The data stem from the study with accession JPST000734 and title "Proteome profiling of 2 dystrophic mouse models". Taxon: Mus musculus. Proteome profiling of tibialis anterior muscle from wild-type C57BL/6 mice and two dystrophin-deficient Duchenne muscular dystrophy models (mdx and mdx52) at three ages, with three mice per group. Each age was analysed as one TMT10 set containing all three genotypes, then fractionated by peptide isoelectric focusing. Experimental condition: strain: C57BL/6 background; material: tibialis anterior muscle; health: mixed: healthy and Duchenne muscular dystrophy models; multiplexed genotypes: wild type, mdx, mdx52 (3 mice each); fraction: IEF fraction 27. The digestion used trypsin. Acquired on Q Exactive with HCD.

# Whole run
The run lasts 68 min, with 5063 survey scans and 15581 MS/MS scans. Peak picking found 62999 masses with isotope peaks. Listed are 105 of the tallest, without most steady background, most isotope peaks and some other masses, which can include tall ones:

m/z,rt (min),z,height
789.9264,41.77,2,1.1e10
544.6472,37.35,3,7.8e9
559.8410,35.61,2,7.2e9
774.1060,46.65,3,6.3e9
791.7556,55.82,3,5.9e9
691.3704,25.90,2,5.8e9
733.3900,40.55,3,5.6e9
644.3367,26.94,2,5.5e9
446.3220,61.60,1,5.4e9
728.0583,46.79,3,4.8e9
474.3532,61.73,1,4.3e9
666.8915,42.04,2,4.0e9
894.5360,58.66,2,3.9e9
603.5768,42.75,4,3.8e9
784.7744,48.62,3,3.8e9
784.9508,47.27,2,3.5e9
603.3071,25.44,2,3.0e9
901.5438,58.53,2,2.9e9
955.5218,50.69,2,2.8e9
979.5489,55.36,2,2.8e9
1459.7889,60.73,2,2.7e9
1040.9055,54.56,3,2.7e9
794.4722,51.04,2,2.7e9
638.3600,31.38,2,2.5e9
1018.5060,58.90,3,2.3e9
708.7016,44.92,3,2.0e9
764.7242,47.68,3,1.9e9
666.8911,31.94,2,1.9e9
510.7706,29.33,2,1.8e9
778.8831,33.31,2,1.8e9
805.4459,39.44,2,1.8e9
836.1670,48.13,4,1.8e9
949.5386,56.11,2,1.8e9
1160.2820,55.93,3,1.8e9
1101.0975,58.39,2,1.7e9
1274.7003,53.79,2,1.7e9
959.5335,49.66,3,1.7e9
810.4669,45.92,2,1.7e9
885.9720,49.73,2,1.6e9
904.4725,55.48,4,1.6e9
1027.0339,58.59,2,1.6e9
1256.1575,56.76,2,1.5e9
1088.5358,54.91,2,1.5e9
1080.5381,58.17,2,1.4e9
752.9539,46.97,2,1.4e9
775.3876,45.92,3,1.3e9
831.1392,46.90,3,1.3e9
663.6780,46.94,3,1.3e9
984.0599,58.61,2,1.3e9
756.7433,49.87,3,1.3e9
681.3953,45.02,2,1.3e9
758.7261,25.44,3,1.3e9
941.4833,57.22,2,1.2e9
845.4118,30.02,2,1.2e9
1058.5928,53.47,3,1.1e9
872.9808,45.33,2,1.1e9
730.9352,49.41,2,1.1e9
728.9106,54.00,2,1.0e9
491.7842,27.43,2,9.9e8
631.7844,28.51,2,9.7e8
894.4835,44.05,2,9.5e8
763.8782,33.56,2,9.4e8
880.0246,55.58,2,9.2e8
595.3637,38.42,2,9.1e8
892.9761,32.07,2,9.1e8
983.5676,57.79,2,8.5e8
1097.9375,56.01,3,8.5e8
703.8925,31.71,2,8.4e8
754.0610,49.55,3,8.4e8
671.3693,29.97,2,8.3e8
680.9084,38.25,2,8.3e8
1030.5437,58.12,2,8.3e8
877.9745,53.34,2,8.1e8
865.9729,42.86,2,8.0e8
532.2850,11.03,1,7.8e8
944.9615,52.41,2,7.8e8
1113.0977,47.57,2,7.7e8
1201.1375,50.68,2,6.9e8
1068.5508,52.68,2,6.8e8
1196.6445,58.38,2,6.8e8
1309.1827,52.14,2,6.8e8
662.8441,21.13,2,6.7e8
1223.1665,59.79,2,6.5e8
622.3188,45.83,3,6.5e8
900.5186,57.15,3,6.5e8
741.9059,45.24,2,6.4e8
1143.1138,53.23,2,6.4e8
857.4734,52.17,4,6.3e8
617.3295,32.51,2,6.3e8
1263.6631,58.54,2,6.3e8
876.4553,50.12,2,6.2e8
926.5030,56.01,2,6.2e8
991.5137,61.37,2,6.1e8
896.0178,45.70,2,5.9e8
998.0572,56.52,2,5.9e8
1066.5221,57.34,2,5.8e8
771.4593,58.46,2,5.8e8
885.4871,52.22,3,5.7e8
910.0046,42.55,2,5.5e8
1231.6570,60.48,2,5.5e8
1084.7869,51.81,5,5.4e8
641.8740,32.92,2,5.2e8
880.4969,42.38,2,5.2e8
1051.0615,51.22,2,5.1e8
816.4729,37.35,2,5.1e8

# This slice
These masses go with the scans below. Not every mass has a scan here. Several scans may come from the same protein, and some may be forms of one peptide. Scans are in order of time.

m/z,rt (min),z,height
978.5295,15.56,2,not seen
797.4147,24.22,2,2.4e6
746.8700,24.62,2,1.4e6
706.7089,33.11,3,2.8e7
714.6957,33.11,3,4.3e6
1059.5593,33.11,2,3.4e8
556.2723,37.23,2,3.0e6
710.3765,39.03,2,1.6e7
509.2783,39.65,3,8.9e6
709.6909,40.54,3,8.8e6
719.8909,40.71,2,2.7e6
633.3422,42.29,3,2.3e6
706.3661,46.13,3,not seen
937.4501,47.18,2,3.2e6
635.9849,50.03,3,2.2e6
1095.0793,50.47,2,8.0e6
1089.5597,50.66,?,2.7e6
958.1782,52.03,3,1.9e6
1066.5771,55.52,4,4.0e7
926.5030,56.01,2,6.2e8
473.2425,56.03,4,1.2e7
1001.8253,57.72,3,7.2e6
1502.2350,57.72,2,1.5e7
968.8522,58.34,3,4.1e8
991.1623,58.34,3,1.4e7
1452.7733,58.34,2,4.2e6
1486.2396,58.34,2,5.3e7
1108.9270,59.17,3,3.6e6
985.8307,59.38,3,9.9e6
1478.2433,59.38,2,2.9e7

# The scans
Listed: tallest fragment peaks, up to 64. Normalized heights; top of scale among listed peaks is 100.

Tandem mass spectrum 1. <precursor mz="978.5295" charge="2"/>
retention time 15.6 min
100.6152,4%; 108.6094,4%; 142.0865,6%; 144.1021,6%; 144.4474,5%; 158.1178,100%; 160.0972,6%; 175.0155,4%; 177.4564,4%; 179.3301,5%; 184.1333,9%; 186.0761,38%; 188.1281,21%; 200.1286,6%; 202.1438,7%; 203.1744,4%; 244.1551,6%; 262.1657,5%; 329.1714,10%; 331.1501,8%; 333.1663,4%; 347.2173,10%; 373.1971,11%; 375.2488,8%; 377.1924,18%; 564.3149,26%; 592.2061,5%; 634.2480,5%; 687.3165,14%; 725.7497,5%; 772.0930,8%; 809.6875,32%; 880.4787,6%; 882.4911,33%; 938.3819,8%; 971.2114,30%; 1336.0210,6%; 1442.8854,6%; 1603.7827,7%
Assignment: not identified

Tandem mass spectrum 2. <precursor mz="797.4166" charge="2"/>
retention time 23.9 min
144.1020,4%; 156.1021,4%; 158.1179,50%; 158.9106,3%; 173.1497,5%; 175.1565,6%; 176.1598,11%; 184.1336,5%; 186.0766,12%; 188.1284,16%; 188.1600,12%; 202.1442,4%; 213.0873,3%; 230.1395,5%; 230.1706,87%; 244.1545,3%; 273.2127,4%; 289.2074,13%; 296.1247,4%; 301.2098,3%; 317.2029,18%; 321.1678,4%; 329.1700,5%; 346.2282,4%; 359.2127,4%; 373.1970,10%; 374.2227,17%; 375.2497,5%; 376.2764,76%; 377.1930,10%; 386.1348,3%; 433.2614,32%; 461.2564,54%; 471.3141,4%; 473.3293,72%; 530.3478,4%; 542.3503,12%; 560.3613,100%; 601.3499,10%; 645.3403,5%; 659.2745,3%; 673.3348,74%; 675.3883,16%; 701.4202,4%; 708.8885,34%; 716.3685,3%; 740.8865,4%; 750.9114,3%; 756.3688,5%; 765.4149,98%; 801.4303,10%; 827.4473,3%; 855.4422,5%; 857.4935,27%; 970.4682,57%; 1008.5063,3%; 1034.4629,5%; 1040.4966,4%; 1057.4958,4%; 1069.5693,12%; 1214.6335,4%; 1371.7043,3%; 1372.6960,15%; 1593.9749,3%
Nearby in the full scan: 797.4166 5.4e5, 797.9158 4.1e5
Assignment: (tmt)-SGSPDM(ox)VDSPK(tmt) (prob. 99%)
Source protein: Unconventional myosin-XVIIIa (Myo18a, A0A4Y5WWJ7)
Interpreted peaks:
213.09 → int. PD
230.17 → intact tag
289.21 → a1
317.20 → b1
346.23 → a2
374.22 → b2
376.28 → y1
433.26 → a3
461.26 → b3
473.33 → y2
542.35 → y3-18
560.36 → y3
645.34 → a5
673.33 → b5
675.39 → y4
756.37 → b6-64
765.41 → prec-64^2
855.44 → b7-64
857.49 → y6-64
970.47 → b8-64
1034.46 → b8
1057.50 → b9-64
1069.57 → y8-64

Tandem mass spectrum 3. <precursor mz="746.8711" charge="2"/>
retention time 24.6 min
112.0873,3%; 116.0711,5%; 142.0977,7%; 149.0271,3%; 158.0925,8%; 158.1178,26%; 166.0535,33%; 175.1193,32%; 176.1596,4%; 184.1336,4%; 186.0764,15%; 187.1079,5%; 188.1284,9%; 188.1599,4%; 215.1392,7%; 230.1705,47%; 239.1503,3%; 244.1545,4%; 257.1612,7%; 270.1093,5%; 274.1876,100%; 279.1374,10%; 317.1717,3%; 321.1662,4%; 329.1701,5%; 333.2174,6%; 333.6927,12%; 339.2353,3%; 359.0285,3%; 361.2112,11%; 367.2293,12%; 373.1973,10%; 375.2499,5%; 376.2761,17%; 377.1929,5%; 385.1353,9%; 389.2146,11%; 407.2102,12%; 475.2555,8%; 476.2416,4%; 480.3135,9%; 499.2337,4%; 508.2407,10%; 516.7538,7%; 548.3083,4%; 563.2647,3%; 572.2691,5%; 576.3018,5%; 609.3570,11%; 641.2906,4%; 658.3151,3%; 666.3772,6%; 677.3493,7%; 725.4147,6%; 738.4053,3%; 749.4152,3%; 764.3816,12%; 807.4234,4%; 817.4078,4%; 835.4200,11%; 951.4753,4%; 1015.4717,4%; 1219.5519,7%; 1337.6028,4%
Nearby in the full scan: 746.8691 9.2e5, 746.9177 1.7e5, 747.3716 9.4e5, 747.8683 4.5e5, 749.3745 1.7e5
Assignment: (tmt)-MNTTSAPGDDVR (prob. 99%)
Source protein: Dedicator of cytokinesis protein 2 (Dock2, Q8C3J5)
Interpreted peaks:
112.09 → imm. R-17
158.09 → y1-17
175.12 → y1
230.17 → intact tag
257.16 → y2-17
270.11 → int. PGD
274.19 → y2
333.22 → a1
361.21 → b1
385.14 → int. PGDD
389.21 → y3
475.26 → b2
548.31 → a3
576.30 → b3
641.29 → y6-17
658.32 → y6
677.35 → b4
764.38 → b5
807.42 → a6
817.41 → b6-18
835.42 → b6
1219.55 → b10

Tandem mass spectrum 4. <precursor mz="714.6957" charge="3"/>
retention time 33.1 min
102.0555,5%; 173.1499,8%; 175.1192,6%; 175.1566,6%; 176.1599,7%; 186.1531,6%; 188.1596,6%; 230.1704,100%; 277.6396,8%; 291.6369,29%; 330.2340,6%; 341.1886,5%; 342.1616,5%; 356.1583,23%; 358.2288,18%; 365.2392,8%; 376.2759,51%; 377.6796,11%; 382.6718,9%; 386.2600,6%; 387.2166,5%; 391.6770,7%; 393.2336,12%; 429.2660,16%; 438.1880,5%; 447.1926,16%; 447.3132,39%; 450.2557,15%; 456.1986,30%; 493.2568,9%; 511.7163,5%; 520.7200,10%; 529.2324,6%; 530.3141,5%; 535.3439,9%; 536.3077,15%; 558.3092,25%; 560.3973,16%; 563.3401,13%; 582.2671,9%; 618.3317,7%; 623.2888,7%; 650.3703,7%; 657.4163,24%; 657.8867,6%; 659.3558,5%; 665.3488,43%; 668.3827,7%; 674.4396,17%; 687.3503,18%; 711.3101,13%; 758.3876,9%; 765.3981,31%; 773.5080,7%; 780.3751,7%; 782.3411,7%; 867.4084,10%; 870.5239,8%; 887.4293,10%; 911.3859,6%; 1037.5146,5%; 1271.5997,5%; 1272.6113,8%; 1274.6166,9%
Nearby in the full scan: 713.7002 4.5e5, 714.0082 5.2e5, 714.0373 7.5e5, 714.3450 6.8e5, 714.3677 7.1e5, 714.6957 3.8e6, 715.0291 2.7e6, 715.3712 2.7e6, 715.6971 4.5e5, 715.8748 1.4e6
Assignment: (tmt)-QAEEAEEQSNVNLAK(tmt) and an aluminium ion in place of three protons (+23.958 Da), position not fixed by the fragments (prob. 90%)
Source protein: Myosin-4 (Myh4, Q5SX39) (or a close relative)
Interpreted peaks:
102.06 → imm. E
230.17 → intact tag
330.23 → a1
358.23 → b1
376.28 → y1
429.27 → b2
447.31 → y2
560.40 → y3
582.27 → b3
657.42 → y4-17
674.44 → y4
711.31 → b4
773.51 → y5
782.34 → b5
870.52 → y6-17
911.39 → b6

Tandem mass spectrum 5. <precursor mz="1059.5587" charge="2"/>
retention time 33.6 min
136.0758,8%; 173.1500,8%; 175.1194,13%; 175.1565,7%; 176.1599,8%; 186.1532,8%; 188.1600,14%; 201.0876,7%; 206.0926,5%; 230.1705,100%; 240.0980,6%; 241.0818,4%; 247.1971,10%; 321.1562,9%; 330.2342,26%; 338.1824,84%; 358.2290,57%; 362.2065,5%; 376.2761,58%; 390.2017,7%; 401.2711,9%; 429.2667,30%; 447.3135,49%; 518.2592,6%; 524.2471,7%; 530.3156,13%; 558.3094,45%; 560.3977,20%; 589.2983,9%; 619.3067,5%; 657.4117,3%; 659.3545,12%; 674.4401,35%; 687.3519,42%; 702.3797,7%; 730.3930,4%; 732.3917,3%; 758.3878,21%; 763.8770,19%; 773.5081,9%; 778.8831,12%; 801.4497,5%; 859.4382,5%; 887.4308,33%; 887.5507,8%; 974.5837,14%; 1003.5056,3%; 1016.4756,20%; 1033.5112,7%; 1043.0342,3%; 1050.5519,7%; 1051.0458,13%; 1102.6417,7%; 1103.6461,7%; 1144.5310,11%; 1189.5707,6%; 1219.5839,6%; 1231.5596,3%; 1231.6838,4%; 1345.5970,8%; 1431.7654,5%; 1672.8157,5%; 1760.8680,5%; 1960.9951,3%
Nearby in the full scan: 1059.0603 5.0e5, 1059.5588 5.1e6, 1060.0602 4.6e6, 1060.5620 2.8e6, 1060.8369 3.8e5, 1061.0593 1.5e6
Relative to scan 4, this peptide measures about 23.96 Da lighter. Recurring here: scan 4's b1, b2, y1, y2, y3, y4 and y5. Shifted by that mass: that scan's b3 to 558.31, b4 to 687.35, b5 to 758.39, b6 to 887.43.
Assignment: (tmt)-QAEEAEEQSNVNLAK(tmt) (prob. 99%)
Source protein: Myosin-4 (Myh4, Q5SX39) (or a close relative)
Interpreted peaks:
201.09 → int. AE
230.17 → intact tag
330.23 → a1
358.23 → b1
376.28 → y1
401.27 → a2
429.27 → b2
447.31 → y2
530.32 → a3
558.31 → b3
560.40 → y3
657.41 → y4-17
659.35 → a4
674.44 → y4
687.35 → b4
730.39 → a5
758.39 → b5
773.51 → y5
859.44 → a6
887.43 → b6
887.55 → y6
974.58 → y7
1016.48 → b7
1050.55 → prec-18^2
1051.05 → prec-17^2
1102.64 → y8
1103.65 → y8 isotope
1144.53 → b8
1231.56 → b9
1231.68 → y9
1345.60 → b10
1431.77 → y11
1672.82 → y13-17

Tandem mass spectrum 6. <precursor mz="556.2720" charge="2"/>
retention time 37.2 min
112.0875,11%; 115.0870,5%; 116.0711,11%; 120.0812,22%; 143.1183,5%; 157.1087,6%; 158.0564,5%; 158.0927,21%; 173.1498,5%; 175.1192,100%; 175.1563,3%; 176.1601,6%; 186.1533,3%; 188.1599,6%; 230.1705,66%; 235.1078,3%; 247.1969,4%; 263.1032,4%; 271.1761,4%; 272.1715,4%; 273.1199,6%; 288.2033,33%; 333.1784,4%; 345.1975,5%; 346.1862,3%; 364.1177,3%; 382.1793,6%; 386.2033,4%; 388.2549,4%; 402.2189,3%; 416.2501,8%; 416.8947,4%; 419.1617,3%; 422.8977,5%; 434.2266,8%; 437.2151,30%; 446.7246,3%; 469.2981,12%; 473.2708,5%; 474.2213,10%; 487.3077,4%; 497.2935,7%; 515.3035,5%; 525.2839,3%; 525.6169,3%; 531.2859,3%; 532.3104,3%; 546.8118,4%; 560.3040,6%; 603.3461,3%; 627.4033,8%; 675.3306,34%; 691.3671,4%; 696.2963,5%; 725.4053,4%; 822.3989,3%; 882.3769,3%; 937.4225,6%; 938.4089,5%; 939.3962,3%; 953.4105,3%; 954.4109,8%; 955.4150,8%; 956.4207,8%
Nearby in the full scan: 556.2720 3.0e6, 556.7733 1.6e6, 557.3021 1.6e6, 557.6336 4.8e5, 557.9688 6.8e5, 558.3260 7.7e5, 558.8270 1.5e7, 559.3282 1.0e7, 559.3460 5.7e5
Assignment: (tmt)-WGSDFDR (prob. 98%)
Source protein: Unconventional myosin-XVIIIa (Myo18a, A0A4Y5WWJ7)
Interpreted peaks:
112.09 → imm. R-17
120.08 → imm. F
157.11 → y1-18
158.09 → y1-17
175.12 → y1
230.17 → intact tag
235.11 → int. DF-28
263.10 → int. DF
273.12 → y2-17
388.25 → a1
416.25 → b1
437.22 → y3
473.27 → b2
532.31 → a3
560.30 → b3
675.33 → b4
696.30 → y6
822.40 → b5
937.42 → b6

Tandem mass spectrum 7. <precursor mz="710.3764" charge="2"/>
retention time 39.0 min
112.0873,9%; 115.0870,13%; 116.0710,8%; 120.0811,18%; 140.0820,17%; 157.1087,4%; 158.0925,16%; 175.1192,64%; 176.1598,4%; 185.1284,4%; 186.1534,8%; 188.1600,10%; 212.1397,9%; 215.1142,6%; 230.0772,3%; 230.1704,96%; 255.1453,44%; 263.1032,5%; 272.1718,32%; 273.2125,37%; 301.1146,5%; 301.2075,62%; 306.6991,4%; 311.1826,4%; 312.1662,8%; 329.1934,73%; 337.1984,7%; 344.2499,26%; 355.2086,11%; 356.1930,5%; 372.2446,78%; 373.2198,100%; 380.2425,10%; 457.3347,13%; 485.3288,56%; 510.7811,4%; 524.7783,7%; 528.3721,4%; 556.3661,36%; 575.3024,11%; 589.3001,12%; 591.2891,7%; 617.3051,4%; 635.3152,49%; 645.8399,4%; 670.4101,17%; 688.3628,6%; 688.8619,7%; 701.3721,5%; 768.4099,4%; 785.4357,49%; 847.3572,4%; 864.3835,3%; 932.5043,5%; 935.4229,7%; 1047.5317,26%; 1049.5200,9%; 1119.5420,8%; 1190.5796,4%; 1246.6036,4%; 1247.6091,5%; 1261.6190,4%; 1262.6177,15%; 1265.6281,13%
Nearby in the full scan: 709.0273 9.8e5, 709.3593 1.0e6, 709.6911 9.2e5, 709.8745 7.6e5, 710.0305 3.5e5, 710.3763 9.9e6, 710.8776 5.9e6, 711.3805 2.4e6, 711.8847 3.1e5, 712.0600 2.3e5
Assignment: (tmt)-AALANDFDTPR (prob. 99%)
Source protein: Probable cysteine--tRNA ligase, mitochondrial (Cars2, Q8BYM8)
Interpreted peaks:
112.09 → imm. R-17
120.08 → imm. F
157.11 → y1-18
158.09 → y1-17
175.12 → y1
185.13 → int. AL
230.08 → int. ND
230.17 → intact tag
255.15 → y2-17
263.10 → int. DF
272.17 → y2
273.21 → a1
301.11 → int. AND
301.21 → b1
344.25 → a2
355.21 → y3-18
356.19 → y3-17
372.24 → b2
373.22 → y3
457.33 → a3
485.33 → b3
528.37 → a4
556.37 → b4
617.31 → y5-18
635.32 → y5
670.41 → b5
701.37 → prec-18^2
768.41 → b6-17
785.44 → b6
847.36 → y7-17
864.38 → y7
932.50 → b7
935.42 → y8
1047.53 → b8
1119.54 → y10

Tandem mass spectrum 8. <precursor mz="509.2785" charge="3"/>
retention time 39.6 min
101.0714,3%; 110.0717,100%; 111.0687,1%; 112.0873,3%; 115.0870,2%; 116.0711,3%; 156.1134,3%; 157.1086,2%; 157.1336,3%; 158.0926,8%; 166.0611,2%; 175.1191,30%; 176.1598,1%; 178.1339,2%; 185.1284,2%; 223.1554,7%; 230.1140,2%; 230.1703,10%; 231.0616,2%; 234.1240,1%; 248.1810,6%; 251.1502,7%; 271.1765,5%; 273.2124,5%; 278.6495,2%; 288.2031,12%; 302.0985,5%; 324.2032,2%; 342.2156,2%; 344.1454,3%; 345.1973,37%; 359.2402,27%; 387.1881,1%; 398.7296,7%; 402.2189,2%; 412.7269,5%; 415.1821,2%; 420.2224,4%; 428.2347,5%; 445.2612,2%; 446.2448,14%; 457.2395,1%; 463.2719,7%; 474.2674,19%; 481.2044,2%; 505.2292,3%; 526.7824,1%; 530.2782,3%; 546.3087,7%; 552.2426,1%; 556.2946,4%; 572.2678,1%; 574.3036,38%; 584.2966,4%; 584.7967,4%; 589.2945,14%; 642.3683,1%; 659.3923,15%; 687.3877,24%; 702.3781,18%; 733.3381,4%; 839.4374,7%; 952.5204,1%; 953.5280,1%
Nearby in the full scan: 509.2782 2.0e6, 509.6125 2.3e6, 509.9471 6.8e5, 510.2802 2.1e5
Assignment: (tmt)-DTQLHLDDALR (prob. 99%)
Source protein: Myosin-4 (Myh4, Q5SX39) (or a close relative)
Interpreted peaks:
101.07 → imm. Q
110.07 → imm. H
112.09 → imm. R-17
157.11 → y1-18
157.13 → int. AL-28
158.09 → y1-17
175.12 → y1
185.13 → int. AL
223.16 → int. LH-28
230.11 → int. TQ
230.17 → intact tag
231.06 → int. DD
251.15 → int. LH
271.18 → y2-17
288.20 → y2
302.10 → int. DDA
342.22 → y3-17
344.15 → int. LDD
345.20 → b1
359.24 → y3
412.73 → b5^2
415.18 → int. LDDA
420.22 → y7^2
428.23 → b2-18
446.24 → b2
457.24 → y4-17
474.27 → y4
481.20 → int. HLDD
526.78 → b7^2
546.31 → a3
556.29 → b3-18
572.27 → y5-17
574.30 → b3
584.30 → b8^2
584.80 → b8^2 isotope
589.29 → y5
659.39 → a4
687.39 → b4
702.38 → y6
839.44 → y7
952.52 → y8
953.53 → y8 isotope

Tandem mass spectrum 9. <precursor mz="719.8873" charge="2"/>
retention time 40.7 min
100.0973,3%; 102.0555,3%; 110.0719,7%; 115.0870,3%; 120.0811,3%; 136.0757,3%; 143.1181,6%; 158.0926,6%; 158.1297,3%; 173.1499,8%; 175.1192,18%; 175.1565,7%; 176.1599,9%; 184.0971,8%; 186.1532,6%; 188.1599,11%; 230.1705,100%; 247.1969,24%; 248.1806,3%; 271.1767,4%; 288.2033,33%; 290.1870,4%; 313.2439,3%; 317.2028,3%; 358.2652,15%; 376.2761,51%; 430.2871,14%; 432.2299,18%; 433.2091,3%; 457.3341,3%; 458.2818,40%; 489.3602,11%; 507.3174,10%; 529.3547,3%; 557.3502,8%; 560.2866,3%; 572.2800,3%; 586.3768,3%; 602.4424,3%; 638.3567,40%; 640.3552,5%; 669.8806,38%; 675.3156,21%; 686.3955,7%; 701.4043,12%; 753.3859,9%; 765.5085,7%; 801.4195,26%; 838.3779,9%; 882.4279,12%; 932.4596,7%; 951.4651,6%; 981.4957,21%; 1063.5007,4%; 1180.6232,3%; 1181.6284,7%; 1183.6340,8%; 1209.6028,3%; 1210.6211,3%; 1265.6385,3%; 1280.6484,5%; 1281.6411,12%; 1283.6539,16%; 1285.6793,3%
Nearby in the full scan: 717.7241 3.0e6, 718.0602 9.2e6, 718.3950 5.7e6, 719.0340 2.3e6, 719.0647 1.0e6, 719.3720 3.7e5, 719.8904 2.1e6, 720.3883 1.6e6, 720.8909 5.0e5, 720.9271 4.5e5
Assignment: (tmt)-K(succ)VEDMMK(tmt) (prob. 90%)
Source protein: Elongation factor 2 (Eef2, P58252)
Interpreted peaks:
102.06 → imm. E
230.17 → intact tag
358.27 → y1-18
376.28 → y1
430.29 → a1
458.28 → b1
507.32 → y2
529.35 → a2
557.35 → b2
638.36 → y3
686.40 → b3
753.39 → y4
801.42 → b4
882.43 → y5
932.46 → b5
981.50 → y6
1063.50 → b6

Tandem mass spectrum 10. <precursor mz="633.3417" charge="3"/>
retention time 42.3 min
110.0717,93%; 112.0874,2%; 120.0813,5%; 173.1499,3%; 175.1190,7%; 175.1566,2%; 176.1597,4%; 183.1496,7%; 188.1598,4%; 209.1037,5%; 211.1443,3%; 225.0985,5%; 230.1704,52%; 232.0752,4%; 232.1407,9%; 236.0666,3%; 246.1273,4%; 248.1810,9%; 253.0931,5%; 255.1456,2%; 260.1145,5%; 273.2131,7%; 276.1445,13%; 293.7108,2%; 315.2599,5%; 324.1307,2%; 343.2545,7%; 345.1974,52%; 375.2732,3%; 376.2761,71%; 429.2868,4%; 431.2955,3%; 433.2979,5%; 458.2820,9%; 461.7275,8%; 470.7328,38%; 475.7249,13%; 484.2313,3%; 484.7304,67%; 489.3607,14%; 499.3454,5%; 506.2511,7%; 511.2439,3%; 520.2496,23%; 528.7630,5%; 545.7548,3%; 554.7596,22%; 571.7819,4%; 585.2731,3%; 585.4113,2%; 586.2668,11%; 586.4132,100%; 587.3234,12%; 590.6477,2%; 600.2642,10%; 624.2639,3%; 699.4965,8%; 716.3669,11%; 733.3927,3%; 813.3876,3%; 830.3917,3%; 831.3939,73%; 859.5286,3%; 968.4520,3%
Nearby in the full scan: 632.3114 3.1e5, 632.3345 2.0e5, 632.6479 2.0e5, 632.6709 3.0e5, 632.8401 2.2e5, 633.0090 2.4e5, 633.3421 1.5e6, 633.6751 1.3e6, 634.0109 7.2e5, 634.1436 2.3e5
Assignment: (tmt)-DLEEDHAC(cam)IPIK(tmt) (prob. 99%)
Source protein: Elongation factor 2 (Eef2, P58252)
Interpreted peaks:
110.07 → imm. H
183.15 → int. IP-28
209.10 → int. HA
211.14 → int. IP
225.10 → int. DH-28
230.17 → intact tag
232.08 → int. AC(cam)
253.09 → int. DH
293.71 → y3^2
324.13 → int. DHA
345.20 → b1
376.28 → y1
458.28 → b2
475.72 → b6-18^2
484.73 → b6^2
489.36 → y2
511.24 → b7-18^2
520.25 → b7^2
586.41 → y3
587.32 → b3
600.26 → b8^2
699.50 → y4
716.37 → b4
813.39 → b5-18
831.39 → b5
859.53 → y5
968.45 → b6

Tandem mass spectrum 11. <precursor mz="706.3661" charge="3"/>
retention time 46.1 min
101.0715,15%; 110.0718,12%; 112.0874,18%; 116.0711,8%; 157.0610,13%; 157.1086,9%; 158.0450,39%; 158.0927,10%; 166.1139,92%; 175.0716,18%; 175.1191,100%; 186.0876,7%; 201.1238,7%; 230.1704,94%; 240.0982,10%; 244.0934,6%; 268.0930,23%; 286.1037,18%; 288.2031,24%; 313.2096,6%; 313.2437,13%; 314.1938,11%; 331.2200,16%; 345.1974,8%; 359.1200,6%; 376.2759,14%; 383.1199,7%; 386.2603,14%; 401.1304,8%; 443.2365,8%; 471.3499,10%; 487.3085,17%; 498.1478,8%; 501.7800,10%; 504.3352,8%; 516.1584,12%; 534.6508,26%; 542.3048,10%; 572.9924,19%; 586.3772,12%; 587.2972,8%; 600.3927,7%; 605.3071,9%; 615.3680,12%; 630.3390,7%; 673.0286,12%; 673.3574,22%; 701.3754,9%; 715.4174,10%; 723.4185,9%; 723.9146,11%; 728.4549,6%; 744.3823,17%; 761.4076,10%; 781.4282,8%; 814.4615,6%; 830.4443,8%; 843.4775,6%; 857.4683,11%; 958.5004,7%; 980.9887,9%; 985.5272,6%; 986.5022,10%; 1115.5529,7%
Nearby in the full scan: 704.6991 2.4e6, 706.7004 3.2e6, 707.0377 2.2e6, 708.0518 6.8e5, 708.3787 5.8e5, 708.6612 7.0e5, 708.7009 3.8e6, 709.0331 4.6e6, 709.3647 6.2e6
Assignment: (tmt)-GQDDLK(succ)EQLAMVERR (prob. 40%)
Source protein: Myosin-4 (Myh4, Q5SX39), if the peptide is right
Interpreted peaks:
101.07 → imm. Q
112.09 → imm. R-17
157.11 → y1-18
158.09 → y1-17
166.11 → y2^2
175.12 → y1
230.17 → intact tag
313.21 → y2-18
314.19 → y2-17
331.22 → y2
359.12 → int. QDD
443.24 → y3-17
501.78 → y8^2
542.30 → y4-17
744.38 → y6-17
761.41 → y6
857.47 → y7-17
958.50 → a6
985.53 → y8-17
986.50 → b6
1115.55 → b7

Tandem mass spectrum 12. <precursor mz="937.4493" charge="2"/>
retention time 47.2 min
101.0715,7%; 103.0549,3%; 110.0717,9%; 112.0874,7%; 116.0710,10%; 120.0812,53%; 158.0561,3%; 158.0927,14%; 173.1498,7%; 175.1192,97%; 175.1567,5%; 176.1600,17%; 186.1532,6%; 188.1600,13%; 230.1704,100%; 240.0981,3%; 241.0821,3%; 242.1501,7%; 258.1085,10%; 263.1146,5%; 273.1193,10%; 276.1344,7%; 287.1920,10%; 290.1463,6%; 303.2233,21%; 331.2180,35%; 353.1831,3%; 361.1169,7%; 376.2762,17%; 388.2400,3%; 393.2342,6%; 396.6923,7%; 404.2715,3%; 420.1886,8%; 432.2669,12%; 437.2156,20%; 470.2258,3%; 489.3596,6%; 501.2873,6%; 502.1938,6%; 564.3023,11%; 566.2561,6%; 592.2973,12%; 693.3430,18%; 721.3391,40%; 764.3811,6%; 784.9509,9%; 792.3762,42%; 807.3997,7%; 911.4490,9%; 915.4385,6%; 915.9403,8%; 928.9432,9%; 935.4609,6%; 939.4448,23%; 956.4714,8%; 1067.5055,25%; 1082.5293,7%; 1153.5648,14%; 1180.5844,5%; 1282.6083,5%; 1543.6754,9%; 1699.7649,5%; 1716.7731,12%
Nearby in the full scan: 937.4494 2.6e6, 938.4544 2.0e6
Assignment: (tmt)-TTC(cam)EAFQLQEFDR (prob. 99%)
Source protein: Proline-serine-threonine phosphatase-interacting protein 1 (Pstpip1, P97814)
Interpreted peaks:
101.07 → imm. Q
112.09 → imm. R-17
120.08 → imm. F
158.09 → y1-17
175.12 → y1
230.17 → intact tag
240.10 → int. QE-18
242.15 → int. QL
258.11 → int. QE
273.12 → y2-17
276.13 → int. FQ
290.15 → y2
303.22 → a1
331.22 → b1
361.12 → int. C(cam)EA
404.27 → a2
420.19 → y3-17
432.27 → b2
437.22 → y3
564.30 → a3
566.26 → y4
592.30 → b3
693.34 → a4
721.34 → b4
764.38 → a5
792.38 → b5
807.40 → y6
911.45 → a6
928.94 → prec-17^2
935.46 → y7
939.44 → b6
1067.51 → b7
1082.53 → y8
1153.56 → y9
1180.58 → b8
1282.61 → y10
1543.68 → y12

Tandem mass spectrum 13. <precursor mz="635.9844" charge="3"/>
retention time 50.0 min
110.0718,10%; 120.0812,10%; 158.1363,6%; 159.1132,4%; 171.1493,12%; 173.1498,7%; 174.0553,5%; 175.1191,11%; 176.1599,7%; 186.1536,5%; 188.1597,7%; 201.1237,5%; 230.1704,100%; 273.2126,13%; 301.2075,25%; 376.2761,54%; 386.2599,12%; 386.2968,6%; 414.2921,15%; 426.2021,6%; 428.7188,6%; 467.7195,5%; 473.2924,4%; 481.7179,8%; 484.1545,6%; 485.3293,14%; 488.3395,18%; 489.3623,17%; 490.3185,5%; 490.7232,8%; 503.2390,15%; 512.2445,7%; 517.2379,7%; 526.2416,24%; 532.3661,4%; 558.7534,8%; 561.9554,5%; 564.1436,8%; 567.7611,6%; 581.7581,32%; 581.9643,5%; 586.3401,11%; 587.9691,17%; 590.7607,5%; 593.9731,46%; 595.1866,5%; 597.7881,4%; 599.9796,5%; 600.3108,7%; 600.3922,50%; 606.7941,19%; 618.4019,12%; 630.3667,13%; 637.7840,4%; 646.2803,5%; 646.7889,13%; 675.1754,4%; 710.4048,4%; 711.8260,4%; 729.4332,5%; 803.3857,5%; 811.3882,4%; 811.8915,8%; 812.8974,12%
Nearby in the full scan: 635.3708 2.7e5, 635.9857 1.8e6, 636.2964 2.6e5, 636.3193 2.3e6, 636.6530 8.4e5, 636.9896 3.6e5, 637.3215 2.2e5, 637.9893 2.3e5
Assignment: (tmt)-AITDAAMM(ox)AEELK(tmt) + a calcium ion in place of two protons (+37.947 Da) (site open) (prob. 50%); else (tmt)-AITDAAM(ox)MAEELK(tmt), carrying a calcium ion in place of two protons (+37.947 Da) at an undetermined site (prob. 40%)
The doubt is over which residue is modified.
Source protein: Myosin-4 (Myh4, Q5SX39) (or a close relative)
Interpreted peaks (top candidate):
230.17 → intact tag
273.21 → a1
301.21 → b1
376.28 → y1
386.30 → a2
414.29 → b2
428.72 → y5^2
489.36 → y2
558.75 → y7-18^2
567.76 → y7^2
600.39 → y3-18
618.40 → y3
630.37 → b4

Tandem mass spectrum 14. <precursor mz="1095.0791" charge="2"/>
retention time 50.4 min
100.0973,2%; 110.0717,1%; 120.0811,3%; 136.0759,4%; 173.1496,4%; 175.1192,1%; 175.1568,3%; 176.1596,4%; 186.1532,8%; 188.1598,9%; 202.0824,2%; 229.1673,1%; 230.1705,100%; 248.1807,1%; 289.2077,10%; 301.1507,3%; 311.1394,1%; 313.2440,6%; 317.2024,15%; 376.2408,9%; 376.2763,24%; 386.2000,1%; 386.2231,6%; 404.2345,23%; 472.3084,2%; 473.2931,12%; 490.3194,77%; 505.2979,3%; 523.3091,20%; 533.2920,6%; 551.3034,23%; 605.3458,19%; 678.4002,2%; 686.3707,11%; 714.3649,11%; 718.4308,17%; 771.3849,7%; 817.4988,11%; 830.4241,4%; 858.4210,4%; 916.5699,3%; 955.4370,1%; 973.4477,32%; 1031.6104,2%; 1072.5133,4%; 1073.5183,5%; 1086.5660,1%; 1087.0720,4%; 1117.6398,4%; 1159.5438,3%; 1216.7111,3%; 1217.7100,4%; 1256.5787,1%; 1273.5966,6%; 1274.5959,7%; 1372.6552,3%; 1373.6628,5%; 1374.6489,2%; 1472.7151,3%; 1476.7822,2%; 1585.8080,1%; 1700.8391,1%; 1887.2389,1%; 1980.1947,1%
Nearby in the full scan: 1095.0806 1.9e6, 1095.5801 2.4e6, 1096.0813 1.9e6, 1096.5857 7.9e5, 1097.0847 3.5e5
Assignment: (tmt)-SSFYGSDVSNVVLDNK(tmt) (prob. 99%)
Source protein: Trafficking kinesin-binding protein 1 (Trak1, Q6PD31)
Interpreted peaks:
120.08 → imm. F
136.08 → imm. Y
202.08 → int. SN
230.17 → intact tag
289.21 → a1
301.15 → int. VSN
311.14 → int. FY
317.20 → b1
376.24 → a2
376.28 → y1
386.22 → b2-18
404.23 → b2
472.31 → y2-18
473.29 → y2-17
490.32 → y2
523.31 → a3
533.29 → b3-18
551.30 → b3
605.35 → y3
686.37 → a4
714.36 → b4
718.43 → y4
771.38 → b5
817.50 → y5
830.42 → a6
858.42 → b6
916.57 → y6
955.44 → b7-18
973.45 → b7
1072.51 → b8
1086.57 → prec-17^2
1117.64 → y8
1159.54 → b9
1216.71 → y9
1217.71 → y9 isotope
1273.60 → b10
1274.60 → b10 isotope
1372.66 → b11
1373.66 → b11 isotope

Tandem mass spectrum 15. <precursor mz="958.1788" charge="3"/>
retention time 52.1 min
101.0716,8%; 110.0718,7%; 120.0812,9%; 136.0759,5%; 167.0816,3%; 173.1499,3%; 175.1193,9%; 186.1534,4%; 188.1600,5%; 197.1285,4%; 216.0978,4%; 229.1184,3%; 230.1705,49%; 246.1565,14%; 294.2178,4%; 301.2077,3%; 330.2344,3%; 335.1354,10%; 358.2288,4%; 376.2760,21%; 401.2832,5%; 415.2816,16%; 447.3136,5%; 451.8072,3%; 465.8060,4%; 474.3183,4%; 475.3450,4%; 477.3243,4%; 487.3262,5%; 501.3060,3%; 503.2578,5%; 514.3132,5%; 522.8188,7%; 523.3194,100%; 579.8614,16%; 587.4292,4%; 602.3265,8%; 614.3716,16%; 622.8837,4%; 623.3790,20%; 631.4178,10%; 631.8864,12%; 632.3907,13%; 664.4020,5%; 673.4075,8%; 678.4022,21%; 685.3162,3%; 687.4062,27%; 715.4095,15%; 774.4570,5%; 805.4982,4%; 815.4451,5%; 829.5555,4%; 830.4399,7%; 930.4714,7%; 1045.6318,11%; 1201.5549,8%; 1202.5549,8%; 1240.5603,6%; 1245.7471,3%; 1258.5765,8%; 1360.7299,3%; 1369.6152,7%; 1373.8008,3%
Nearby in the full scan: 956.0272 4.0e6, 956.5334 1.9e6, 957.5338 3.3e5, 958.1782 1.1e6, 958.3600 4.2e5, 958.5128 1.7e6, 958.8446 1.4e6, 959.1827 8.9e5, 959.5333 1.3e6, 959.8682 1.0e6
Assignment: (tmt)-K(tmt)LETDISQIQGEME(-h2o)DIVQEAR (prob. 40%); else (tmt)-K(tmt)LETDISQIQGE(-h2o)MEDIVQEAR (prob. 40%); else (tmt)-K(tmt)LETDISQIQGEMED(-h2o)IVQEAR (prob. 10%)
The doubt is over which residue is modified.
Source protein: Myosin-4 (Myh4, Q5SX39) (or a close relative)
Interpreted peaks (top candidate):
101.07 → imm. Q
175.12 → y1
216.10 → int. SQ
229.12 → int. DI
230.17 → intact tag
246.16 → y2
294.22 → b1^2
415.28 → b3^2
465.81 → b4^2
503.26 → y4
514.31 → b5-18^2
523.32 → b5^2
579.86 → b6^2
587.43 → b1
602.33 → y5
614.37 → b7-18^2
623.38 → b7^2
678.40 → b8-18^2
687.41 → b8^2
715.41 → y6
829.56 → b3
830.44 → y7
1045.63 → b5
1201.55 → y10
1202.55 → y10 isotope
1240.56 → y11-18
1245.75 → b7
1258.58 → y11
1369.62 → y12-17
1373.80 → b8

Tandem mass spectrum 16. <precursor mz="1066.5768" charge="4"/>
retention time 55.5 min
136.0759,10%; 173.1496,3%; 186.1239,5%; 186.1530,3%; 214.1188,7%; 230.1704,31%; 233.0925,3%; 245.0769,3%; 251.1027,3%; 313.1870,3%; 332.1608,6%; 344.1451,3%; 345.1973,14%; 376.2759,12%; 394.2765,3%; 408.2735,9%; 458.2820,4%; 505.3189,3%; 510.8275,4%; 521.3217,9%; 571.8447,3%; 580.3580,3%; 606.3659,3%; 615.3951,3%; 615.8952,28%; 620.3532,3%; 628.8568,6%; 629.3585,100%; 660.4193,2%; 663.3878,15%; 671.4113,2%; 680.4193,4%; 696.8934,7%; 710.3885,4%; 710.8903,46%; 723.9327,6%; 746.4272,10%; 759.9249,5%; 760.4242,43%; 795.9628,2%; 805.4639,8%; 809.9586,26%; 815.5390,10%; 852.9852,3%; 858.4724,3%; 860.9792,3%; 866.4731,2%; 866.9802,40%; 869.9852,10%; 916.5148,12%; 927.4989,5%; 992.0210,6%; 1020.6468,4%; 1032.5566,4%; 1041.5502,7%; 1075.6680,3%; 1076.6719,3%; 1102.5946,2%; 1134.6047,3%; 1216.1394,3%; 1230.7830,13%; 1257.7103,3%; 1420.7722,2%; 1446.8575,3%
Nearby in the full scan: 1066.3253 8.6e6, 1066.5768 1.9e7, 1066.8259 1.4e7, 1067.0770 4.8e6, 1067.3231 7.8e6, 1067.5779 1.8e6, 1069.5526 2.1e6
Assignment: (tmt)-DLK(tmt)PETDYVVNVYSVVEDEYSEPLK(tmt)GTEK(tmt) selected as M+1 (prob. 99%)
Source protein: Collagen alpha-1(XII) chain (Col12a1, Q60847)
Interpreted peaks:
136.08 → imm. Y
186.12 → int. VN-28
214.12 → int. VN
230.17 → intact tag
233.09 → int. YS-18
245.08 → int. ED
251.10 → int. YS
313.19 → int. VVN
344.15 → int. VED
345.20 → b1
376.28 → y1
408.27 → b3^2
458.28 → b2
505.32 → y2
510.83 → y5^2
521.32 → b5^2
571.84 → b6^2
606.37 → y3
615.90 → y7^2
620.35 → b7-18^2
629.36 → b7^2
663.39 → y4
671.41 → y8-18^2
680.42 → y8^2
710.89 → b8^2
723.93 → y9^2
760.42 → b9^2
805.46 → y10^2
809.96 → b10^2
815.54 → b3
858.47 → b11-17^2
860.98 → y11-18^2
866.98 → b11^2
869.99 → y11^2
916.51 → b12^2
927.50 → y12^2
992.02 → y13^2
1020.65 → y5
1032.56 → b14-18^2
1134.60 → y16^2
1216.14 → y17^2
1230.78 → y7
1257.71 → b7
1420.77 → b8
1446.86 → y9

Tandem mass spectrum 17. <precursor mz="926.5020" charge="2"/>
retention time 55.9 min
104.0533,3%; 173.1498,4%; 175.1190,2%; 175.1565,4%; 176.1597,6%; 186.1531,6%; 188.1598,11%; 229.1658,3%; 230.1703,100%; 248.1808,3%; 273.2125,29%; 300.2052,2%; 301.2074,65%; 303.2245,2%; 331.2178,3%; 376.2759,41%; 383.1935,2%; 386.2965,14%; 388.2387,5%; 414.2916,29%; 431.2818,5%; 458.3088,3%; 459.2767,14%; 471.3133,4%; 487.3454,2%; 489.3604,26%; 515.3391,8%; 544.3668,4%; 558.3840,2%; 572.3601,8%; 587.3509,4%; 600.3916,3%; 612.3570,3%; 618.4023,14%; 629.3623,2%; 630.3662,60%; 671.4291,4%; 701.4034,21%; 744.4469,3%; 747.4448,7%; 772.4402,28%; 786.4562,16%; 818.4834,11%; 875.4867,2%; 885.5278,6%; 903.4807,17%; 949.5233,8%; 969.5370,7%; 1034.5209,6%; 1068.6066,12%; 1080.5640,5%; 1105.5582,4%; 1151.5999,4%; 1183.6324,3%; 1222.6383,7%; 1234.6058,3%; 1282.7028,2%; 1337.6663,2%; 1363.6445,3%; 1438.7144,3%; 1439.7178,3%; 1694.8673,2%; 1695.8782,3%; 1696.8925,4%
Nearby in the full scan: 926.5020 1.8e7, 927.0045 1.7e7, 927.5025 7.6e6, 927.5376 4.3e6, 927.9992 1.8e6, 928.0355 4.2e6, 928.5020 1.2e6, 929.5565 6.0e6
Assignment: (tmt)-AITDAAMMAEELK(tmt) (prob. 99%)
Source protein: Myosin-4 (Myh4, Q5SX39) (or a close relative)
Interpreted peaks:
104.05 → imm. M
230.17 → intact tag
273.21 → a1
301.21 → b1
376.28 → y1
386.30 → a2
414.29 → b2
487.35 → a3
489.36 → y2
515.34 → b3
600.39 → y3-18
612.36 → b4-18
618.40 → y3
630.37 → b4
701.40 → b5
744.45 → a6
747.44 → y4
772.44 → b6
818.48 → y5
875.49 → a7
903.48 → b7
949.52 → y6
1034.52 → b8
1080.56 → y7
1105.56 → b9
1151.60 → y8
1222.64 → y9
1234.61 → b10
1337.67 → y10
1363.64 → b11
1438.71 → y11
1439.72 → y11 isotope

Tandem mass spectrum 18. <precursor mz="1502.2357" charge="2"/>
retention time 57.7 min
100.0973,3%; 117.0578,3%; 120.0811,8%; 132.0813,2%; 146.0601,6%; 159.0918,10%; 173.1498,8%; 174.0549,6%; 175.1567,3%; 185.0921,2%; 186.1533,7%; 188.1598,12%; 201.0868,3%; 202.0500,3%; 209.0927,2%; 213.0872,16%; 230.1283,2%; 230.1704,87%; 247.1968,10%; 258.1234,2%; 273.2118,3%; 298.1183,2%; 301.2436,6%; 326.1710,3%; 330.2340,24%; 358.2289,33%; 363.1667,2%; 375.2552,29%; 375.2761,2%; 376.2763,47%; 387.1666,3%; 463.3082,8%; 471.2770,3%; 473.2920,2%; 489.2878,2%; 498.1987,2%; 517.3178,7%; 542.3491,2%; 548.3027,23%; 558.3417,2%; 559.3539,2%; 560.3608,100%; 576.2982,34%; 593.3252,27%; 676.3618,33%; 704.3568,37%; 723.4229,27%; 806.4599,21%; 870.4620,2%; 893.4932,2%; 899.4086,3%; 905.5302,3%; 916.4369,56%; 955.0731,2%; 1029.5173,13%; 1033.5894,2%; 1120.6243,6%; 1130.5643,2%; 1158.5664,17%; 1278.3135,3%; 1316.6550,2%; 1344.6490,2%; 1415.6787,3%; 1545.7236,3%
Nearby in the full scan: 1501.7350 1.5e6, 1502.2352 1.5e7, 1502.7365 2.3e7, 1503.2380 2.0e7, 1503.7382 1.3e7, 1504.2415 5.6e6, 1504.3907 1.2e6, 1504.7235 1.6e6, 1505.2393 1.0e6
Assignment: (tmt)-QW(diox)QPDIEWAEQFSGAVM(ox)YPSK(tmt) (prob. 90%)
Source protein: NADH dehydrogenase [ubiquinone] iron-sulfur protein 2, mitochondrial (Ndufs2, Q91WD5)
Interpreted peaks:
120.08 → imm. F
159.09 → imm. W
185.09 → int. PS
201.09 → int. AE
213.09 → int. PD
230.13 → int. WA-28
230.17 → intact tag
258.12 → int. WA
326.17 → int. PDI
330.23 → a1
358.23 → b1
363.17 → int. QFS
376.28 → y1
387.17 → int. EWA
463.31 → y2
542.35 → y3-18
548.30 → a2
560.36 → y3
576.30 → b2
676.36 → a3
704.36 → b3
723.42 → y4
806.46 → y5-64
870.46 → y5
899.41 → b5-17
905.53 → y6-64
916.44 → b5
1029.52 → b6
1033.59 → y8-64
1120.62 → y9-64
1130.56 → a7
1158.57 → b7
1316.66 → a8
1344.65 → b8
1415.68 → b9

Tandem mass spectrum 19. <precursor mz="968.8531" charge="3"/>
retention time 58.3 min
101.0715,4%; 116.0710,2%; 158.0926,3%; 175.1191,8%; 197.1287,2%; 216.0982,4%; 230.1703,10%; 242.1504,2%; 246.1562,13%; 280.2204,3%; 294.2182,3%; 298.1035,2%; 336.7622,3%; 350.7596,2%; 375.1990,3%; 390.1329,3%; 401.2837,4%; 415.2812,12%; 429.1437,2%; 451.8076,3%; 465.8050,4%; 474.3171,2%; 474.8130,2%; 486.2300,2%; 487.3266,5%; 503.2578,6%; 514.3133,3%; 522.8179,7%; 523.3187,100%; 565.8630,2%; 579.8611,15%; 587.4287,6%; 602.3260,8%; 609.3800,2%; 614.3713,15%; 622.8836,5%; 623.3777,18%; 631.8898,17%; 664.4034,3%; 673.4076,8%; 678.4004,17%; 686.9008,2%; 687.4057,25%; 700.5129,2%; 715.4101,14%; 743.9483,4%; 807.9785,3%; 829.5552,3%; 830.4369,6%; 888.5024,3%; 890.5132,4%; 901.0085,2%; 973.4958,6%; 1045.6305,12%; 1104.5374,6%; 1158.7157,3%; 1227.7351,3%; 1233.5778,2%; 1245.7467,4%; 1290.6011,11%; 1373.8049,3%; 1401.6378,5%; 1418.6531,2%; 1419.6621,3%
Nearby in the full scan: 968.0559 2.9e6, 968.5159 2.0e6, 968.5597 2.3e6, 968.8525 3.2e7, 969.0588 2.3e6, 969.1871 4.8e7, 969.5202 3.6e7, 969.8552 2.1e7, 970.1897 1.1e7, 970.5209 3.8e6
Assignment: (tmt)-K(tmt)LETDISQIQGEME(me)DIVQEAR (prob. 90%)
Source protein: Myosin-4 (Myh4, Q5SX39) (or a close relative)
Interpreted peaks:
101.07 → imm. Q
158.09 → y1-17
175.12 → y1
216.10 → int. SQ
230.17 → intact tag
242.15 → int. QI
246.16 → y2
294.22 → b1^2
350.76 → b2^2
375.20 → y3
390.13 → int. ME(me)D
415.28 → b3^2
465.81 → b4^2
486.23 → y4-17
503.26 → y4
514.31 → b5-18^2
523.32 → b5^2
579.86 → b6^2
587.43 → b1
602.33 → y5
614.37 → b7-18^2
623.38 → b7^2
678.40 → b8-18^2
687.41 → b8^2
700.51 → b2
715.41 → y6
743.95 → b9^2
807.98 → b10^2
829.56 → b3
830.44 → y7
901.01 → b12^2
973.50 → y8
1045.63 → b5
1104.54 → y9
1158.72 → b6
1227.74 → b7-18
1233.58 → y10
1245.75 → b7
1290.60 → y11
1373.80 → b8
1401.64 → y12-17
1418.65 → y12
1419.66 → y12 isotope

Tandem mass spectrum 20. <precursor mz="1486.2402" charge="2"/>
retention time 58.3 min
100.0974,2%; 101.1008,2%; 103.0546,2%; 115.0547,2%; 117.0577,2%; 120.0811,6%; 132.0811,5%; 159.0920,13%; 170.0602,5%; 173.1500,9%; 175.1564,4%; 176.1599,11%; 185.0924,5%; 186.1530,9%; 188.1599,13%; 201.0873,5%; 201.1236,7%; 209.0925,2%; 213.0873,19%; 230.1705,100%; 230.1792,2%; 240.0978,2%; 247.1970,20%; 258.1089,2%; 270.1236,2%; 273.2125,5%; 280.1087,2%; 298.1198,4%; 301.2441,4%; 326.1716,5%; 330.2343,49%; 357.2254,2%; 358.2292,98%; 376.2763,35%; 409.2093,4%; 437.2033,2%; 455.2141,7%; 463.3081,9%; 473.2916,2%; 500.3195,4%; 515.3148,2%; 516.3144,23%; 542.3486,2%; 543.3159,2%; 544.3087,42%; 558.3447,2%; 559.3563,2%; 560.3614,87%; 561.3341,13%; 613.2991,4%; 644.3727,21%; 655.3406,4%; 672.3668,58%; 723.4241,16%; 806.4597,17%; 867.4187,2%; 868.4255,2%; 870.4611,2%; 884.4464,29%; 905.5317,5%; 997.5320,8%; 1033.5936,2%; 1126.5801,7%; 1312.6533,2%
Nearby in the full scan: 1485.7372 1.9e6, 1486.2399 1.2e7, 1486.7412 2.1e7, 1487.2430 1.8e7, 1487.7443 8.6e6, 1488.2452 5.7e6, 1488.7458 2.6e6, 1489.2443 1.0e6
Against scan 18, the neutral mass is about 31.99 Da lighter. Shared peaks include that scan's b1, y1, y2, y3, y4 and y5. Moved by the same mass: that scan's b2 to 544.31, b3 to 672.37, b5 to 884.45, b6 to 997.53, b7 to 1126.58.
Assignment: (tmt)-QWQPDIEWAEQFSGAVM(ox)YPSK(tmt) (prob. 99%)
Source protein: NADH dehydrogenase [ubiquinone] iron-sulfur protein 2, mitochondrial (Ndufs2, Q91WD5)
Interpreted peaks:
120.08 → imm. F
159.09 → imm. W
185.09 → int. PS
201.09 → int. AE
213.09 → int. PD
230.17 → intact tag
240.10 → int. EQ-18
258.11 → int. EQ
326.17 → int. PDI
330.23 → a1
358.23 → b1
376.28 → y1
455.21 → int. PDIE
463.31 → y2
516.31 → a2
542.35 → y3-18
544.31 → b2
560.36 → y3
644.37 → a3
655.34 → b3-17
672.37 → b3
723.42 → y4
806.46 → y5-64
867.42 → b5-17
868.43 → b5-17 isotope
870.46 → y5
884.45 → b5
905.53 → y6-64
997.53 → b6
1033.59 → y8-64
1126.58 → b7
1312.65 → b8

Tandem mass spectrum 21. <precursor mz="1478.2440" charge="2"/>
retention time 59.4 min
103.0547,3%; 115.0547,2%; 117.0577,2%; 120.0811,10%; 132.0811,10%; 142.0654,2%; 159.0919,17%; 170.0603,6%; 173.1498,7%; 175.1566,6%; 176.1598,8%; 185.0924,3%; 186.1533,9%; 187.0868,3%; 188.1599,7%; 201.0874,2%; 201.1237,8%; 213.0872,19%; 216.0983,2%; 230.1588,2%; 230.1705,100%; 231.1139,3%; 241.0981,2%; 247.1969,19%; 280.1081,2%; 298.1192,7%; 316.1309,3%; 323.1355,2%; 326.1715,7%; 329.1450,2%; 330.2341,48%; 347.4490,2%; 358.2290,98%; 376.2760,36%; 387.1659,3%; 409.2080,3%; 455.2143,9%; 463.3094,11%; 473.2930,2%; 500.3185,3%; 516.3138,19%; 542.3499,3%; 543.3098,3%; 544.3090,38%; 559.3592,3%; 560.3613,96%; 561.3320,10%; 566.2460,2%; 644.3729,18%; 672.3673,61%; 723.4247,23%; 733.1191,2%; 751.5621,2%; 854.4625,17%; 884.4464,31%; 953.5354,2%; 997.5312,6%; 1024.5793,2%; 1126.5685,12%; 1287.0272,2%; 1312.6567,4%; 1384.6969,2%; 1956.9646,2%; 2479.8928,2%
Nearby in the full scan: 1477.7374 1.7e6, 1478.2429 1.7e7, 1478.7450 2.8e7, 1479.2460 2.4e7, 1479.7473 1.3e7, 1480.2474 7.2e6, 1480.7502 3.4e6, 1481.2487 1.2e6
Compared with scan 20, this peptide measures about 15.99 Da lighter. Shared peaks include that scan's b5, b6, b7, b8, y1, y2, y3 and y4. Shifted by that mass: scan 20's y5 to 854.46.
Assignment: (tmt)-QWQPDIEWAEQFSGAVMYPSK(tmt) (prob. 99%)
Source protein: NADH dehydrogenase [ubiquinone] iron-sulfur protein 2, mitochondrial (Ndufs2, Q91WD5)
Interpreted peaks:
120.08 → imm. F
159.09 → imm. W
185.09 → int. PS
201.09 → int. AE
213.09 → int. PD
216.10 → int. SGA
230.17 → intact tag
298.12 → int. EW-18
316.13 → int. EW
326.17 → int. PDI
329.15 → int. AEQ
330.23 → a1
358.23 → b1
376.28 → y1
387.17 → int. EWA
455.21 → int. PDIE
463.31 → y2
516.31 → a2
542.35 → y3-18
544.31 → b2
560.36 → y3
644.37 → a3
672.37 → b3
723.42 → y4
854.46 → y5
884.45 → b5
953.54 → y6
997.53 → b6
1024.58 → y7
1126.57 → b7
1312.66 → b8

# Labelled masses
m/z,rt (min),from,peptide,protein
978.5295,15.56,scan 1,not assigned,-
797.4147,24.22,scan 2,(tmt)-SGSPDM(ox)VDSPK(tmt),Myo18a
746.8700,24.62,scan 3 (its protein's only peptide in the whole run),(tmt)-MNTTSAPGDDVR,Dock2 (rests on one peptide)
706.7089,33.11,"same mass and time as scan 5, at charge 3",(tmt)-QAEEAEEQSNVNLAK(tmt),Myh4 (or a close relative)
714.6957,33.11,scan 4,"(tmt)-QAEEAEEQSNVNLAK(tmt), carrying an aluminium ion in place of three protons (+23.958 Da) at an undetermined site",Myh4 (or a close relative)
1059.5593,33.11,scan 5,(tmt)-QAEEAEEQSNVNLAK(tmt),Myh4 (or a close relative)
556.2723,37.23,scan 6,(tmt)-WGSDFDR,Myo18a
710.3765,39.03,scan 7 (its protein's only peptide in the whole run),(tmt)-AALANDFDTPR,Cars2 (rests on one peptide)
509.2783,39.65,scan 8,(tmt)-DTQLHLDDALR,Myh4 (or a close relative)
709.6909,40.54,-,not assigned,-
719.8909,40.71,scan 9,(tmt)-K(succ)VEDMMK(tmt),Eef2
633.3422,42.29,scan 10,(tmt)-DLEEDHAC(cam)IPIK(tmt),Eef2
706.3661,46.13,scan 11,(tmt)-GQDDLK(succ)EQLAMVERR (only a guess),"Myh4, if the peptide is right"
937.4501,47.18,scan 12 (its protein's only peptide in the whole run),(tmt)-TTC(cam)EAFQLQEFDR,Pstpip1 (rests on one peptide)
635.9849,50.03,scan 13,"(tmt)-AITDAAMM(ox)AEELK(tmt), carrying a calcium ion in place of two protons (+37.947 Da) at an undetermined site (site uncertain)",Myh4 (or a close relative)
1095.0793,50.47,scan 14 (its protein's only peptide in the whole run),(tmt)-SSFYGSDVSNVVLDNK(tmt),Trak1 (rests on one peptide)
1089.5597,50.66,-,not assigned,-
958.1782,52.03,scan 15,(tmt)-K(tmt)LETDISQIQGEME(-h2o)DIVQEAR (site uncertain),Myh4 (or a close relative)
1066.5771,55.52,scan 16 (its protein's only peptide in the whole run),(tmt)-DLK(tmt)PETDYVVNVYSVVEDEYSEPLK(tmt)GTEK(tmt) selected as M+1,Col12a1 (rests on one peptide)
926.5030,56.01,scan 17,(tmt)-AITDAAMMAEELK(tmt),Myh4 (or a close relative)
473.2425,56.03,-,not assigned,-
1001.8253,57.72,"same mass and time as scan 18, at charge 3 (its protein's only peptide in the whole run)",(tmt)-QW(diox)QPDIEWAEQFSGAVM(ox)YPSK(tmt),Ndufs2 (rests on one peptide)
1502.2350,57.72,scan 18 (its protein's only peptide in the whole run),(tmt)-QW(diox)QPDIEWAEQFSGAVM(ox)YPSK(tmt),Ndufs2 (rests on one peptide)
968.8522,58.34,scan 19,(tmt)-K(tmt)LETDISQIQGEME(me)DIVQEAR,Myh4 (or a close relative)
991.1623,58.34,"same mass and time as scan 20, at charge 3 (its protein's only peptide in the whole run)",(tmt)-QWQPDIEWAEQFSGAVM(ox)YPSK(tmt),Ndufs2 (rests on one peptide)
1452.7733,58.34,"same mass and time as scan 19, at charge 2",(tmt)-K(tmt)LETDISQIQGEME(me)DIVQEAR,Myh4 (or a close relative)
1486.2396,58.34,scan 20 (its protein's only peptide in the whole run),(tmt)-QWQPDIEWAEQFSGAVM(ox)YPSK(tmt),Ndufs2 (rests on one peptide)
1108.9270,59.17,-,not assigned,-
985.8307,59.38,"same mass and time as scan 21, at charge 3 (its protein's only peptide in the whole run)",(tmt)-QWQPDIEWAEQFSGAVMYPSK(tmt),Ndufs2 (rests on one peptide)
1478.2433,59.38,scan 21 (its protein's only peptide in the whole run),(tmt)-QWQPDIEWAEQFSGAVMYPSK(tmt),Ndufs2 (rests on one peptide)

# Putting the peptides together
- Scans 2 and 6: 2 peptides of Unconventional myosin-XVIIIa (Myo18a, A0A4Y5WWJ7). These scans cover residues 209-219 and 2078-2084 of its 2409 residues.
- Scans 4, 5, 8, 13, 15, 17 and 19: 4 peptides of Myosin-4 (Myh4, Q5SX39). These scans cover residues 1656-1666, 1733-1753, 1762-1774 and 1885-1899 of its 1939 residues. Each could also come from a close relative. Scan 11 may belong here too.
- Scans 9 and 10: 2 peptides of Elongation factor 2 (Eef2, P58252). These scans cover residues 252-258 and 560-571 of its 858 residues.